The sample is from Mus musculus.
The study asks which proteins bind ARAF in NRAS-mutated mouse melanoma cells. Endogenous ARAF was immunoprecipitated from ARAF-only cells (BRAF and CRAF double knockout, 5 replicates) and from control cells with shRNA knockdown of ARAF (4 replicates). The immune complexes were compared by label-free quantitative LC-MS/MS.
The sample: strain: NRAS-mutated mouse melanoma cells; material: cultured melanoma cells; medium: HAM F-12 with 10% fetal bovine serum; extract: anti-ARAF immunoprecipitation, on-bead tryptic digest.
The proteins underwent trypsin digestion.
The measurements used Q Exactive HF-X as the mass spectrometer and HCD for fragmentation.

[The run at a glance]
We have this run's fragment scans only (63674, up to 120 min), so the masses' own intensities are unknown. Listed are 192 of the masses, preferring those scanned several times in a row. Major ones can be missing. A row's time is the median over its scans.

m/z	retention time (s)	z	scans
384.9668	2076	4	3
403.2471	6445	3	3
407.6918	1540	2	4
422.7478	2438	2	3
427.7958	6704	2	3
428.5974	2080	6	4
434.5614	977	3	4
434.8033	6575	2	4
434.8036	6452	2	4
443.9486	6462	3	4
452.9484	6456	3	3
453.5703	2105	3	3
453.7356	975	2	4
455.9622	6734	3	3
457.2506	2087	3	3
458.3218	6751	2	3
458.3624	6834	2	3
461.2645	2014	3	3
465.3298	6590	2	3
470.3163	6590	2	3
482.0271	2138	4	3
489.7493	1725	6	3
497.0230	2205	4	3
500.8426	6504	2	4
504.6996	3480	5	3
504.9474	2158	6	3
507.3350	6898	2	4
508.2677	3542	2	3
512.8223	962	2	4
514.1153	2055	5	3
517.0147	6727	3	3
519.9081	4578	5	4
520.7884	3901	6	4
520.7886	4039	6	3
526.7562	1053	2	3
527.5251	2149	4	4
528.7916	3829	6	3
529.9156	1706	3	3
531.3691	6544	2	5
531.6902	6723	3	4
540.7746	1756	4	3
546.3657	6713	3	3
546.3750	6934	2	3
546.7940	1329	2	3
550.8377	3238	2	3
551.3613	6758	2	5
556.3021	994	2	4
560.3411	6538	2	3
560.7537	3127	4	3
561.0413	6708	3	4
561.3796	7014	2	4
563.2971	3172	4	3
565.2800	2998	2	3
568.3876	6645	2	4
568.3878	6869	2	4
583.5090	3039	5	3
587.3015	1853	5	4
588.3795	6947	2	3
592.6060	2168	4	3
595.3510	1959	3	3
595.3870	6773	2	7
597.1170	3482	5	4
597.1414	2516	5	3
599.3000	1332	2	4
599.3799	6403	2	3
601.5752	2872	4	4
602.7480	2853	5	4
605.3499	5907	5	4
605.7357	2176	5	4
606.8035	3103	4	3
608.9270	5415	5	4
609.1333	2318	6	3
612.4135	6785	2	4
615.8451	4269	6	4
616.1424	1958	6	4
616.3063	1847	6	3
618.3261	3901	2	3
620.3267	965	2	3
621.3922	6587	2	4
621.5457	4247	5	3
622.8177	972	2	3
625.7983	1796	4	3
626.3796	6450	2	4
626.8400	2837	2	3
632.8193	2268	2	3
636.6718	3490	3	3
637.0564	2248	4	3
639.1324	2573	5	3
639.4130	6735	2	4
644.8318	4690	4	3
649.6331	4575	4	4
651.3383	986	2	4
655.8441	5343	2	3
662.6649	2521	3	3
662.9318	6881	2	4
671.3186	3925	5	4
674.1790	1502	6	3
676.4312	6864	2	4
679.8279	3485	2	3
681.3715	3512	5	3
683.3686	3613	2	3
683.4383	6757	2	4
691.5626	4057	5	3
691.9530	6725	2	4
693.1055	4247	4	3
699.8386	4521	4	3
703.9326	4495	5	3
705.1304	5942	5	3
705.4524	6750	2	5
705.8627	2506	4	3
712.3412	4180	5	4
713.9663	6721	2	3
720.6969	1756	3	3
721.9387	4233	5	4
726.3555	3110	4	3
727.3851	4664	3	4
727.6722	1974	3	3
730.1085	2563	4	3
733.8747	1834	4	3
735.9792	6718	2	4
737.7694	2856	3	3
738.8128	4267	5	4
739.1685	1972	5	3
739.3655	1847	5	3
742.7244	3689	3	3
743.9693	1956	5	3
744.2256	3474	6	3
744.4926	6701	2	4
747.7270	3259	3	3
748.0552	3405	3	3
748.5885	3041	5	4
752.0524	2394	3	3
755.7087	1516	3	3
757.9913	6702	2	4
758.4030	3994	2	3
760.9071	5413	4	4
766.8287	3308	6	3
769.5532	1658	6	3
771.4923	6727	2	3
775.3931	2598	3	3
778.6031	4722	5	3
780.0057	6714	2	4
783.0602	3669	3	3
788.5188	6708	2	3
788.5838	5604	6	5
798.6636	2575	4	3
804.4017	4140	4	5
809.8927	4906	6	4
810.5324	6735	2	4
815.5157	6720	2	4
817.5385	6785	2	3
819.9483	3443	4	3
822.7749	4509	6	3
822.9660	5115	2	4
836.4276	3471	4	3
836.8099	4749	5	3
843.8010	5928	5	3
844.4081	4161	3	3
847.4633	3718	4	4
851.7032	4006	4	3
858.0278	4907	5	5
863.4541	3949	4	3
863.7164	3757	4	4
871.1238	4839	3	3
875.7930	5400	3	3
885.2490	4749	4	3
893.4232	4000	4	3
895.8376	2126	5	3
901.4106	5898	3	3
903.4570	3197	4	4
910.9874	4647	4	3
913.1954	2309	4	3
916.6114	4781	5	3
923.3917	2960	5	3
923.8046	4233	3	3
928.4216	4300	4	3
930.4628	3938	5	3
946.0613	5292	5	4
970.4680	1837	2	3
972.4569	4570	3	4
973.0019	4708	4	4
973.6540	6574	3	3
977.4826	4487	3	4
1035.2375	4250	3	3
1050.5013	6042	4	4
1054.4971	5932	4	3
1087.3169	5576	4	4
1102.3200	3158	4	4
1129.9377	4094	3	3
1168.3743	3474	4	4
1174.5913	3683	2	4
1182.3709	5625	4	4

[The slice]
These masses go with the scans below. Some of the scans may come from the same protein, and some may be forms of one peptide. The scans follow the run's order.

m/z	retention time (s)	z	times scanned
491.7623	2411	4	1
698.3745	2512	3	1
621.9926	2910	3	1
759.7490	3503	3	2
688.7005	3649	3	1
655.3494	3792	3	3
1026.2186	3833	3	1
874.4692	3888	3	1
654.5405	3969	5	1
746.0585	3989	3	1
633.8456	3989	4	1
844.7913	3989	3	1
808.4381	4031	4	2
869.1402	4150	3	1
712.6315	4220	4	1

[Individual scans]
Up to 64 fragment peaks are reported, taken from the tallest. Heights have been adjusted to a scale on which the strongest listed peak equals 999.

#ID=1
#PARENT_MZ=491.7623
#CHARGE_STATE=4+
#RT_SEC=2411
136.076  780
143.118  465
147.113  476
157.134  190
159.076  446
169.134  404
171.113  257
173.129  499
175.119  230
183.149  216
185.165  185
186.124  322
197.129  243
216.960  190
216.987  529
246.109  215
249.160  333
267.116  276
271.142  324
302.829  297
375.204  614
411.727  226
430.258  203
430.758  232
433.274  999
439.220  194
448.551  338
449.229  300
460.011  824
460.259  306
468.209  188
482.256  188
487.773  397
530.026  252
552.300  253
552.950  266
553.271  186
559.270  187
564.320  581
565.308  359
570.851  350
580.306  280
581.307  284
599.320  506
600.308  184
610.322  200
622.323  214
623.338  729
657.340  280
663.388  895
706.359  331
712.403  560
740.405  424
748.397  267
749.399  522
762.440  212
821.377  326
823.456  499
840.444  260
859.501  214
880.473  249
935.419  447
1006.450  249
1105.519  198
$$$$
First choice: VANPSHLEAADPVVMGKTK 99%
Assigned peaks: {"143.118": "a2", "147.113": "y1", "171.113": "b2", "430.258": "y8++", "433.274": "y4", "487.773": "y9++", "553.271": "b11++", "564.320": "y5", "622.323": "y18+++", "623.338": "y12++", "663.388": "y6", "748.397": "y14++", "762.440": "y7", "840.444": "y16++", "859.501": "y8", "1105.519": "b11"}

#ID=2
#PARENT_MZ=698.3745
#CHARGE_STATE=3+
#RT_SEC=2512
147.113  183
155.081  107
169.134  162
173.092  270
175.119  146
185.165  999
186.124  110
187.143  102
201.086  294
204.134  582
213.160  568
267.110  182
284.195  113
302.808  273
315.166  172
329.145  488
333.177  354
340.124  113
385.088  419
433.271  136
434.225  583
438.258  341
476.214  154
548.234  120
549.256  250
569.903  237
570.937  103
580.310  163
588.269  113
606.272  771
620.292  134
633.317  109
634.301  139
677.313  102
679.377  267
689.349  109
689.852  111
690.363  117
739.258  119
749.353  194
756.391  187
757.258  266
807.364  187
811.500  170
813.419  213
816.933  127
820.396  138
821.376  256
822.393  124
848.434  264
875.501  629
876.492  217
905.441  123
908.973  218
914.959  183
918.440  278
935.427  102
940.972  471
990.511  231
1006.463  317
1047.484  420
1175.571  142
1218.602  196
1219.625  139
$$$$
First choice: LVANPSHLEAADPVVM(ox)GKTK 99%
Assigned peaks: {"147.113": "y1", "185.165": "a2", "213.160": "b2", "284.195": "b3", "433.271": "y4", "438.258": "y8++", "580.310": "y5", "679.377": "y6", "756.391": "y14++", "811.500": "y8-CH4SO", "822.393": "b16-NH3++", "848.434": "y16++", "875.501": "y8", "905.441": "y17++", "908.973": "y18-CH4SO++", "914.959": "b18-NH3++", "940.972": "y18++", "990.511": "y9", "1218.602": "b12"}

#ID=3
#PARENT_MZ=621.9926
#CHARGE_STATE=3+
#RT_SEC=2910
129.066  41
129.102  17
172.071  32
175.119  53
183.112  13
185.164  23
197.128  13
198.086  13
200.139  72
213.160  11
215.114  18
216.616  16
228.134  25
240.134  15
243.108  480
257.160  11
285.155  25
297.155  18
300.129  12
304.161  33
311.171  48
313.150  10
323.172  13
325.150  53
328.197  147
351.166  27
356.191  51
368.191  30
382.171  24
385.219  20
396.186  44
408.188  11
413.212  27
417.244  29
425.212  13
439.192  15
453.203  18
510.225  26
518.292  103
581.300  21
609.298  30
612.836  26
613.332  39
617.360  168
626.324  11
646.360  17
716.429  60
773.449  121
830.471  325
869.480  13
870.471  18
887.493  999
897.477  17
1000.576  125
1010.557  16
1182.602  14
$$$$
First choice: not identified

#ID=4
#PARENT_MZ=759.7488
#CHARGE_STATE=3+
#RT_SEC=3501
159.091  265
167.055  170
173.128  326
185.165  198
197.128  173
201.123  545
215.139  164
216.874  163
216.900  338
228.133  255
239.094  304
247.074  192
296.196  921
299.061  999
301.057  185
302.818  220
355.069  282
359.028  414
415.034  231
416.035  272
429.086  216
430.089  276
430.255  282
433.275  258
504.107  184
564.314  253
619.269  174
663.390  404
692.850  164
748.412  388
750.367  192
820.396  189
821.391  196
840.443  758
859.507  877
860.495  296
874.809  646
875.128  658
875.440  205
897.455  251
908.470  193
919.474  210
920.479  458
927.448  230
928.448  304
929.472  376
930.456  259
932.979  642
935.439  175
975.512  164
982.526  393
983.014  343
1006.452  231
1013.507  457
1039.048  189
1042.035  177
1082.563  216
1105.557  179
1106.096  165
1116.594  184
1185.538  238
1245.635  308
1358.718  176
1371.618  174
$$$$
Compared with scan 1, this peptide measures about 313.20 Da heavier. Shared peaks include that scan's y4, y5, y6, y8, y8++, y14++ and y16++.
First choice: LSLVANPSHLEAADPVVMGKTK 99%
Assigned peaks: {"173.128": "a2", "201.123": "b2", "296.196": "b3-H2O", "430.255": "y8++", "433.275": "y4", "564.314": "y5", "663.390": "y6", "748.412": "y14++", "840.443": "y16++", "859.507": "y8", "897.455": "y17++", "932.979": "y18++", "982.526": "y19++", "1039.048": "y20++", "1082.563": "y21++", "1116.594": "y11", "1245.635": "y12", "1358.718": "y13"}

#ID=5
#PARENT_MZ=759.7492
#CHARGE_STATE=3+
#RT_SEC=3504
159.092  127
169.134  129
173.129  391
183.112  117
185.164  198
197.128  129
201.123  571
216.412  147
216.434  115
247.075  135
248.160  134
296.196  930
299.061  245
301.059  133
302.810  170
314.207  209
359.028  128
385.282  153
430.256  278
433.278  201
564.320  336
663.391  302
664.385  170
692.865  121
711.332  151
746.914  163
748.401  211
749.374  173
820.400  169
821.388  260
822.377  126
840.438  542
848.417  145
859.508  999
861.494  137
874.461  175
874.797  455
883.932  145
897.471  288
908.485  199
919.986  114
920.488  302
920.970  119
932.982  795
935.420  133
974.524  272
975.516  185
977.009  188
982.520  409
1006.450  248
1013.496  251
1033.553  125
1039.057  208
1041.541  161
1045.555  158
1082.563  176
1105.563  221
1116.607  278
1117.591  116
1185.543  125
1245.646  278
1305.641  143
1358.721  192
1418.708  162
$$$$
Same precursor as scan 4 and at about the same time. Shared peaks include that scan's y13, y14++, y16++, y17++, y18++, y19++, y20++ and y21++.
First choice: LSLVANPSHLEAADPVVMGKTK 99%
Assigned peaks: {"169.134": "PV-CO internal", "173.129": "a2", "183.112": "b2-H2O", "197.128": "PV internal", "201.123": "b2", "248.160": "y2", "296.196": "b3-H2O", "314.207": "b3", "430.256": "y8++", "433.278": "y4", "564.320": "y5", "663.391": "y6", "748.401": "y14++", "749.374": "b15-H2O++", "840.438": "y16++", "859.508": "y8", "897.471": "y17++", "932.982": "y18++", "974.524": "y9", "982.520": "y19++", "1039.057": "y20++", "1045.555": "y10", "1082.563": "y21++", "1116.607": "y11", "1245.646": "y12", "1358.721": "y13", "1418.708": "b14"}

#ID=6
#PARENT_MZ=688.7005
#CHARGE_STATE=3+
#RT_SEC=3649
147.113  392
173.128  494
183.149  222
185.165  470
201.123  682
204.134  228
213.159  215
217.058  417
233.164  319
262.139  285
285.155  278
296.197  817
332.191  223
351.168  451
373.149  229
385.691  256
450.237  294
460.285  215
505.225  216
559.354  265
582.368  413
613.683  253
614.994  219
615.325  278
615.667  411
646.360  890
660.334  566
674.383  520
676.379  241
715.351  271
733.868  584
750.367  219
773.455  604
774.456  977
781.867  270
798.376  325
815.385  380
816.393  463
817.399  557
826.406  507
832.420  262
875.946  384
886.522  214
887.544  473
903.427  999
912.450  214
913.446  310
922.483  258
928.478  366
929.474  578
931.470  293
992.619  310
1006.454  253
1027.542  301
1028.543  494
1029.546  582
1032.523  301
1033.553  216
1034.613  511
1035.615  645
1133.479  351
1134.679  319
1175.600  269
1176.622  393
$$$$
Against scan 4, this peptide measures about 213.14 Da lighter. Recurring here: that scan's b2. Shifted by that mass, divided by the ion's charge: scan 4's y5 to 351.168 (y3 here), y6 to 450.237 (y4 here), y8 to 646.360 (y6 here), y16++ to 733.868 (y14++ here), y18++ to 826.406 (y16++ here).
First choice: LSLVANPSHLEAADPVVM(ox)GK 99%
Assigned peaks: {"147.113": "y1", "173.128": "a2", "201.123": "b2", "204.134": "y2", "285.155": "VAN internal", "296.197": "b3-H2O", "351.168": "y3", "450.237": "y4", "646.360": "y6", "733.868": "y14++", "815.385": "y8-NH3", "817.399": "y16-H2O++", "826.406": "y16++", "832.420": "y8", "875.946": "y17++"}

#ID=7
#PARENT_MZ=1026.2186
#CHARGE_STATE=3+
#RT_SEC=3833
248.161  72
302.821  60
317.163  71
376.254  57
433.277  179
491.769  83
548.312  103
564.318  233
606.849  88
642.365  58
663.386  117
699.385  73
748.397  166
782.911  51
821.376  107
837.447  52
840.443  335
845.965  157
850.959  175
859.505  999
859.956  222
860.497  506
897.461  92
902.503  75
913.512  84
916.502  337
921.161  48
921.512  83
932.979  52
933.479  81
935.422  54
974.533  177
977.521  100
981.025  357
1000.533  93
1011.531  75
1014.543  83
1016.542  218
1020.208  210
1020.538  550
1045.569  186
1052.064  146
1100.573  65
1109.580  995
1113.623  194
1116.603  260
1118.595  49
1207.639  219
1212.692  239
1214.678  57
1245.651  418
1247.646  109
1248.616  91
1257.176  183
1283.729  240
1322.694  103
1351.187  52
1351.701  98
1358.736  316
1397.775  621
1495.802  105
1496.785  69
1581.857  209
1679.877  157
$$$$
Against scan 5, this peptide measures about 799.41 Da heavier. The peaks in common include scan 5's y10, y11, y12, y13, y14++, y16++, y17++ and y18++. Shifted by that mass: that scan's b2 to 1000.533 (b9 here), b3 to 1113.623 (b10 here).
First choice: VTDRNITLSLVANPSHLEAADPVVMGKTK 99%
Assigned peaks: {"248.161": "y2", "317.163": "MGK internal", "376.254": "y3", "433.277": "y4", "491.769": "b9-H2O++", "548.312": "b10-H2O++", "564.318": "y5", "606.849": "b11++", "642.365": "b12++", "663.386": "y6", "699.385": "b6", "748.397": "y14++", "782.911": "b15-NH3++", "840.443": "y16++", "850.959": "b16-H2O++", "859.505": "y8", "859.956": "b16++", "897.461": "y17++", "913.512": "b8", "916.502": "b17++", "932.979": "y18++", "933.479": "y18++ iso1", "974.533": "y9", "981.025": "b18++", "1000.533": "b9", "1016.542": "b19++", "1020.208": "precursor-H2O+++", "1020.538": "precursor-NH3+++", "1045.569": "y10", "1052.064": "b20++", "1100.573": "b21-H2O++", "1109.580": "b21++", "1113.623": "b10", "1116.603": "y11", "1207.639": "b23++", "1212.692": "b11", "1245.651": "y12", "1257.176": "b24++", "1283.729": "b12", "1322.694": "b25++", "1351.187": "b26++", "1358.736": "y13", "1397.775": "b13", "1495.802": "y14", "1581.857": "b15", "1679.877": "y16"}

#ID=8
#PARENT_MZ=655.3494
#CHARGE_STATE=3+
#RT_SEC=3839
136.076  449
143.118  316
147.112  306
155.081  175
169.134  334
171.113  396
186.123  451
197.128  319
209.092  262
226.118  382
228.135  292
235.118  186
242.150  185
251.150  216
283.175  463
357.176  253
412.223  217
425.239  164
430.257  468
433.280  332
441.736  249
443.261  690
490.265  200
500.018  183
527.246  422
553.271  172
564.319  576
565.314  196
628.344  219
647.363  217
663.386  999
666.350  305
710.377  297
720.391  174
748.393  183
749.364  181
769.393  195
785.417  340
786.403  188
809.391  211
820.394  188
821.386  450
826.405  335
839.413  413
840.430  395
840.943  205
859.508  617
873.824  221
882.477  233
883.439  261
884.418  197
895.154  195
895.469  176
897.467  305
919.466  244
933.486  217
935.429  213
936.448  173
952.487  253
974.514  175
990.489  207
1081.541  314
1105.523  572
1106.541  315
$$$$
The same neutral mass as scan 1, in a different charge state, but 24 min later. The peaks in common include that scan's y1, y4, y5, y6, y8, y8++, y14++ and y16++.
First choice: VANPSHLEAADPVVMGKTK 99%
Assigned peaks: {"143.118": "a2", "147.112": "y1", "171.113": "b2", "430.257": "y8++", "433.280": "y4", "553.271": "b11++", "564.319": "y5", "663.386": "y6", "748.393": "y14++", "840.430": "y16++", "859.508": "y8", "897.467": "y17++", "919.466": "b9", "990.489": "b10", "1105.523": "b11"}

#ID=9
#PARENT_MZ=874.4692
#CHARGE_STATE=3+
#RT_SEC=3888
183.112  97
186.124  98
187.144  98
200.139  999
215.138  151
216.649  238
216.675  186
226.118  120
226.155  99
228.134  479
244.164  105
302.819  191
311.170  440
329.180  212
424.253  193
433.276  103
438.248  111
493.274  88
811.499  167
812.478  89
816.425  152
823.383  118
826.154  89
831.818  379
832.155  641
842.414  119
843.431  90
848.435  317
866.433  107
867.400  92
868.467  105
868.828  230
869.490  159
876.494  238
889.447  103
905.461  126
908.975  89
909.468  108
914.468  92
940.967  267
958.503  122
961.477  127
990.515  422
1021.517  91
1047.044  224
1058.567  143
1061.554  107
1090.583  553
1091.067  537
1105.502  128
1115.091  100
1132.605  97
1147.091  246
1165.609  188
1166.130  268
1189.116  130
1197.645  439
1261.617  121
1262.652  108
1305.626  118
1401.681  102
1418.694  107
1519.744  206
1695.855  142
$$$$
Against scan 2, the neutral mass is about 528.28 Da heavier. The peaks in common include scan 2's y4, y8++, y9, y16++, y17++ and y18++. Moved by the same mass: scan 2's b3 to 812.478 (b8 here).
First choice: NITLSLVANPSHLEAADPVVM(ox)GKTK 99%
Assigned peaks: {"187.144": "IT-CO internal", "200.139": "a2", "215.138": "IT internal", "228.134": "b2", "311.170": "b3-H2O", "329.180": "b3", "424.253": "b4-H2O", "433.276": "y4", "438.248": "y8++", "811.499": "y8-CH4SO", "812.478": "b8", "816.425": "b16++", "848.435": "y16++", "868.467": "precursor-H2O+++", "905.461": "y17++", "908.975": "y18-CH4SO++", "940.967": "y18++", "990.515": "y9", "1047.044": "y20++", "1058.567": "y21-CH4SO++", "1061.554": "y10", "1090.583": "y21++", "1132.605": "y11", "1147.091": "y22++", "1189.116": "y23-NH3++", "1197.645": "y23++", "1261.617": "y12", "1695.855": "y16"}

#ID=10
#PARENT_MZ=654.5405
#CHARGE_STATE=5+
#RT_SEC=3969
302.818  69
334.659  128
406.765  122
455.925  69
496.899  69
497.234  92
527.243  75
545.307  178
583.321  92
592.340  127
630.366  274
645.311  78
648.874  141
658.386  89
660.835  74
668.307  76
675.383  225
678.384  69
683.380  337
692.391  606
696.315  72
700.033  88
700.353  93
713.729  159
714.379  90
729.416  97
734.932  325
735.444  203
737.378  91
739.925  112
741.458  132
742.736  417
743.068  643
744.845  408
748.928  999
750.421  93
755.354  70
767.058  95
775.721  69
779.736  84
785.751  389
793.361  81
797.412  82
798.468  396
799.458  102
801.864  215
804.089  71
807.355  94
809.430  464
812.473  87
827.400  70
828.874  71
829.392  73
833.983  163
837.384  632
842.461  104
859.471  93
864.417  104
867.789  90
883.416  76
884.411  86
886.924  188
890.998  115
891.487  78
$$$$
First choice: none found

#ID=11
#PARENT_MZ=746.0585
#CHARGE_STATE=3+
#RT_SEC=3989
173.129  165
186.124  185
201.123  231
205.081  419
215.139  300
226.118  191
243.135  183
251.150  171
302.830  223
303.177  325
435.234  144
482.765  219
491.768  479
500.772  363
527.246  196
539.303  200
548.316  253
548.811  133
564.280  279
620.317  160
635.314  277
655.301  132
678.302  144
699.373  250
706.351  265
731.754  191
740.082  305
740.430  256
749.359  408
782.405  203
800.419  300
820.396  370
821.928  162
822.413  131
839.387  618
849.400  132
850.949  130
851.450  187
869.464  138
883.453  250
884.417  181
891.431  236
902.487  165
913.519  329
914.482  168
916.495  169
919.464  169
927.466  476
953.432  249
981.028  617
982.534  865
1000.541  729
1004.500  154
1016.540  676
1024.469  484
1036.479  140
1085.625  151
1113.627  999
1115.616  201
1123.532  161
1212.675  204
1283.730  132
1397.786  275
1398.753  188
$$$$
Against scan 7, the neutral mass is about 840.48 Da lighter. Recurring here: scan 7's b9, b10, b11, b12, b13, b17++, b18++ and b19++. Shifted by that mass: that scan's y16 to 839.387 (y8 here).
First choice: VTDRNITLSLVANPSHLEAAD 99%
Assigned peaks: {"173.129": "a2", "201.123": "b2", "205.081": "y2", "215.139": "IT internal", "243.135": "LE internal", "251.150": "HL internal", "435.234": "PSHL internal", "491.768": "b9-H2O++", "500.772": "b9++", "548.316": "b10-H2O++", "548.811": "b10-NH3++", "564.280": "PSHLE internal", "635.314": "PSHLEA internal", "655.301": "y6", "699.373": "b6", "782.405": "b7-H2O", "800.419": "b7", "839.387": "y8", "850.949": "b16-H2O++", "851.450": "b16-NH3++", "913.519": "b8", "916.495": "b17++", "953.432": "y9", "981.028": "b18++", "982.534": "b9-H2O", "1000.541": "b9", "1016.540": "b19++", "1024.469": "y10", "1085.625": "a10", "1113.627": "b10", "1123.532": "y11", "1212.675": "b11", "1283.730": "b12", "1397.786": "b13"}

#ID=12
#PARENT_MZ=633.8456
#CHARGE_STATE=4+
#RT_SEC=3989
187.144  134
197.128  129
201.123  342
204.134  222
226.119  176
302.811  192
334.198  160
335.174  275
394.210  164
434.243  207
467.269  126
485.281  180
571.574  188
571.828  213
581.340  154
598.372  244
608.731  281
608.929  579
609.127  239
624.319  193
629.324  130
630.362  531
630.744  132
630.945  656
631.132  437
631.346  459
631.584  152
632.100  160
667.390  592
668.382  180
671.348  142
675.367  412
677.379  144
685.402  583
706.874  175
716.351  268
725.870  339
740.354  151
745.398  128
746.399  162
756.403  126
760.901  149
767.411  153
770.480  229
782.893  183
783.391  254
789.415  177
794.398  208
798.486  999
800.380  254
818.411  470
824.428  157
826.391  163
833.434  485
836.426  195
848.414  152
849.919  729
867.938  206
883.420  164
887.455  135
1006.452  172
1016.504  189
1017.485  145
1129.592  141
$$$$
First choice: RNITLSLVANPSHLEAADPVVMGK 99%
Assigned peaks: {"204.134": "y2", "334.198": "b6-H2O++", "335.174": "y3", "434.243": "y4", "467.269": "b4-H2O", "485.281": "b4", "581.340": "b5-NH3", "598.372": "b5", "630.362": "y6", "667.390": "b6-H2O", "668.382": "b6-NH3", "685.402": "b6", "725.870": "y14++", "745.398": "y7", "782.893": "y15++", "783.391": "y15++ iso1", "798.486": "b7", "818.411": "y16++", "867.938": "y17++", "887.455": "y9", "1016.504": "y10", "1129.592": "y11"}

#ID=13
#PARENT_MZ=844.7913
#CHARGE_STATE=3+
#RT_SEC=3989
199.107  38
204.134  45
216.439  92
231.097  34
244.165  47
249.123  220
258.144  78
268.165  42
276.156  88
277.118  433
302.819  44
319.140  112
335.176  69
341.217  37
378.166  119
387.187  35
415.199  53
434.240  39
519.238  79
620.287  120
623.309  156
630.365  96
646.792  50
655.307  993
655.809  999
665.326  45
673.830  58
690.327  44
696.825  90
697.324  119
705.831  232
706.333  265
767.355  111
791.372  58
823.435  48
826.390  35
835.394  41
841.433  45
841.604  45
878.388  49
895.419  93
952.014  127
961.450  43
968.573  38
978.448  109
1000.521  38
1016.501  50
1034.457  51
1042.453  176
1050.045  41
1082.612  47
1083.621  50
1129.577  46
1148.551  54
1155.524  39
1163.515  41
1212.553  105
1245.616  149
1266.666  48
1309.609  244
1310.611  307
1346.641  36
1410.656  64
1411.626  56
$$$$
Same neutral mass as scan 12, at another charge and at about the same time. Recurring here: that scan's y2, y3, y4, y6, y10 and y11.
First choice: RNITLSLVANPSHLEAADPVVMGK 80%; alternatively other 20%
Assigned peaks: {"204.134": "y2", "335.176": "y3", "434.240": "y4", "630.365": "y6", "823.435": "b15++", "952.014": "b18++", "968.573": "b9", "1000.521": "b19++", "1016.501": "y10", "1050.045": "b20++", "1082.612": "b10", "1083.621": "b10 iso1", "1129.577": "y11", "1266.666": "y12"}

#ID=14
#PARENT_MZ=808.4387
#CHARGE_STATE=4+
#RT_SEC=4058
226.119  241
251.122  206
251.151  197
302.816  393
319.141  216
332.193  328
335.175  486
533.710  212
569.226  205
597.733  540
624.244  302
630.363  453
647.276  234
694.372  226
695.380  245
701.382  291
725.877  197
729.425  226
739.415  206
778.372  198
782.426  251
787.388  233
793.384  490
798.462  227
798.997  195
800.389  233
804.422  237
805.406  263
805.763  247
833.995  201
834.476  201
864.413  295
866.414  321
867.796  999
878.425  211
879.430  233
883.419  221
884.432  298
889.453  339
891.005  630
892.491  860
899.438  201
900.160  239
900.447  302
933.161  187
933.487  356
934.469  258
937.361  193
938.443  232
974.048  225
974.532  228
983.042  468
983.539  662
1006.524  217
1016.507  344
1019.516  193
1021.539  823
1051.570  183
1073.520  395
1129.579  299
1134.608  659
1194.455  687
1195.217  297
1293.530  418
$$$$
Relative to scan 12, this peptide measures about 698.37 Da heavier. Shared peaks include scan 12's y3, y6, y10, y11 and y14++.
First choice: INRVTDRNITLSLVANPSHLEAADPVVMGK 90%
Assigned peaks: {"335.175": "y3", "630.363": "y6", "701.382": "b19+++", "725.877": "y14++", "798.462": "b14++", "805.763": "b22+++", "833.995": "b15++", "867.796": "b24+++", "891.005": "b16++", "900.160": "b25+++", "933.161": "b26+++", "974.048": "b18-H2O++", "974.532": "b18-NH3++", "983.042": "b18++", "983.539": "b18++ iso1", "1016.507": "y10", "1051.570": "b19++", "1129.579": "y11"}

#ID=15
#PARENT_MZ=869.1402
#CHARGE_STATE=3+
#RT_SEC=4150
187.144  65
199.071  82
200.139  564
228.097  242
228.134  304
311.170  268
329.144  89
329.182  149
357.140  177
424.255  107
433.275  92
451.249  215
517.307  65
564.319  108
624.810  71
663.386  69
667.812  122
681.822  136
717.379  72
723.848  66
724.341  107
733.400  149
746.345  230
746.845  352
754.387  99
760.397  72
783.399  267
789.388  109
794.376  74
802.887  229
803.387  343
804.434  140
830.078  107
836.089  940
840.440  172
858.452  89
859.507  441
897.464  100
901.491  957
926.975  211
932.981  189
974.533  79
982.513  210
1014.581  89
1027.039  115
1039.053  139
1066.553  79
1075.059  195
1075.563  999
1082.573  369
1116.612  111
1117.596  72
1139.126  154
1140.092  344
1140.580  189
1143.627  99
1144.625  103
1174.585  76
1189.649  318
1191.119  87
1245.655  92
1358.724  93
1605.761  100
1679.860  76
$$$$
Compared with scan 9, this peptide measures about 15.99 Da lighter. Recurring here: that scan's b2, b3 and y4. Moved by the same mass, divided by the ion's charge: scan 9's y9 to 974.533, y11 to 1116.612, y12 to 1245.655, y16 to 1679.860, y16++ to 840.440.
First choice: NITLSLVANPSHLEAADPVVMGKTK 99%
Assigned peaks: {"200.139": "a2", "228.134": "b2", "311.170": "b3-H2O", "329.182": "b3", "424.255": "b4-H2O", "433.275": "y4", "564.319": "y5", "663.386": "y6", "783.399": "y15-NH3++", "840.440": "y16++", "859.507": "y8", "897.464": "y17++", "932.981": "y18++", "974.533": "y9", "982.513": "y19++", "1039.053": "y20++", "1082.573": "y21++", "1116.612": "y11", "1139.126": "y22++", "1189.649": "y23++", "1245.655": "y12", "1358.724": "y13", "1679.860": "y16"}

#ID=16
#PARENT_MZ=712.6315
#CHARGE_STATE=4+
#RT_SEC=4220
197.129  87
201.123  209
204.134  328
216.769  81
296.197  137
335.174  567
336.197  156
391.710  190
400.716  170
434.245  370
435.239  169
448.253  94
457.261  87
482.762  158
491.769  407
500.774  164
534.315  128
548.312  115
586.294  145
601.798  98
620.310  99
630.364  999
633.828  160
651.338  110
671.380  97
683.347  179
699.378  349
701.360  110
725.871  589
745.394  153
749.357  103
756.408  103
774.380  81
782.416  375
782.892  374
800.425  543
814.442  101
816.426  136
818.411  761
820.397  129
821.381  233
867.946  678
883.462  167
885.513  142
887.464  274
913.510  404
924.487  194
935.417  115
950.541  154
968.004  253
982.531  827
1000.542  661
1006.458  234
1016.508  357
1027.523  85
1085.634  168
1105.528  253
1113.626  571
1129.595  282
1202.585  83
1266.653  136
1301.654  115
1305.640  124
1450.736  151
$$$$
Compared with scan 7, the neutral mass is about 229.14 Da lighter. Shared peaks include scan 7's b6, b8, b9 and b10. Shifted by that mass: scan 7's y4 to 204.134 (y2 here), y5 to 335.174 (y3 here), y6 to 434.245 (y4 here), y8 to 630.364 (y6 here), y9 to 745.394 (y7 here).
First choice: VTDRNITLSLVANPSHLEAADPVVMGK 99%
Assigned peaks: {"197.129": "PV internal", "201.123": "b2", "204.134": "y2", "296.197": "PVV internal", "335.174": "y3", "391.710": "b7-H2O++", "400.716": "b7++", "434.245": "y4", "448.253": "b8-H2O++", "457.261": "b8++", "491.769": "b9-H2O++", "500.774": "b9++", "548.312": "b10-H2O++", "586.294": "b5", "630.364": "y6", "633.828": "y12++", "671.380": "a6", "699.378": "b6", "725.871": "y14++", "745.394": "y7", "774.380": "y15-NH3++", "782.416": "b7-H2O", "782.892": "y15++", "800.425": "b7", "816.426": "y8", "818.411": "y16++", "867.946": "y17++", "885.513": "a8", "887.464": "y9", "913.510": "b8", "924.487": "y18++", "968.004": "y19++", "982.531": "b9-H2O", "1000.542": "b9", "1016.508": "y10", "1085.634": "a10", "1113.626": "b10", "1129.595": "y11", "1266.653": "y12", "1450.736": "y14"}

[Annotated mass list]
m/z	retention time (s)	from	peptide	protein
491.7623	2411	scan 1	VANPSHLEAADPVVMGKTK	Ogdh
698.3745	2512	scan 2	LVANPSHLEAADPVVM(ox)GKTK	Ogdh
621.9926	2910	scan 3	no label	-
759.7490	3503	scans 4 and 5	LSLVANPSHLEAADPVVMGKTK	Ogdh
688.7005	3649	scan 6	LSLVANPSHLEAADPVVM(ox)GK	Ogdh
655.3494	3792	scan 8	VANPSHLEAADPVVMGKTK	Ogdh
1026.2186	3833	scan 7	VTDRNITLSLVANPSHLEAADPVVMGKTK	Ogdh
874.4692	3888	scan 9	NITLSLVANPSHLEAADPVVM(ox)GKTK	Ogdh
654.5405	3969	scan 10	no label	-
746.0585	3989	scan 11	VTDRNITLSLVANPSHLEAAD	Ogdh
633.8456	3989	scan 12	RNITLSLVANPSHLEAADPVVMGK	Ogdh
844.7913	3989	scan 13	RNITLSLVANPSHLEAADPVVMGK (uncertain)	Ogdh, if the peptide is right
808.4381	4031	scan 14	INRVTDRNITLSLVANPSHLEAADPVVMGK	Ogdh
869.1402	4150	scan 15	NITLSLVANPSHLEAADPVVMGKTK	Ogdh
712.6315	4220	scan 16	VTDRNITLSLVANPSHLEAADPVVMGK	Ogdh

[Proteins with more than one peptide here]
- Scans 1, 2, 4, 5, 6, 7, 8, 9, 11, 12, 14, 15 and 16: 10 peptides of 2-oxoglutarate dehydrogenase complex component E1 (Ogdh, Q60597). These scans cover residues 358-389 of its 1023 residues. Scan 13 may belong here too.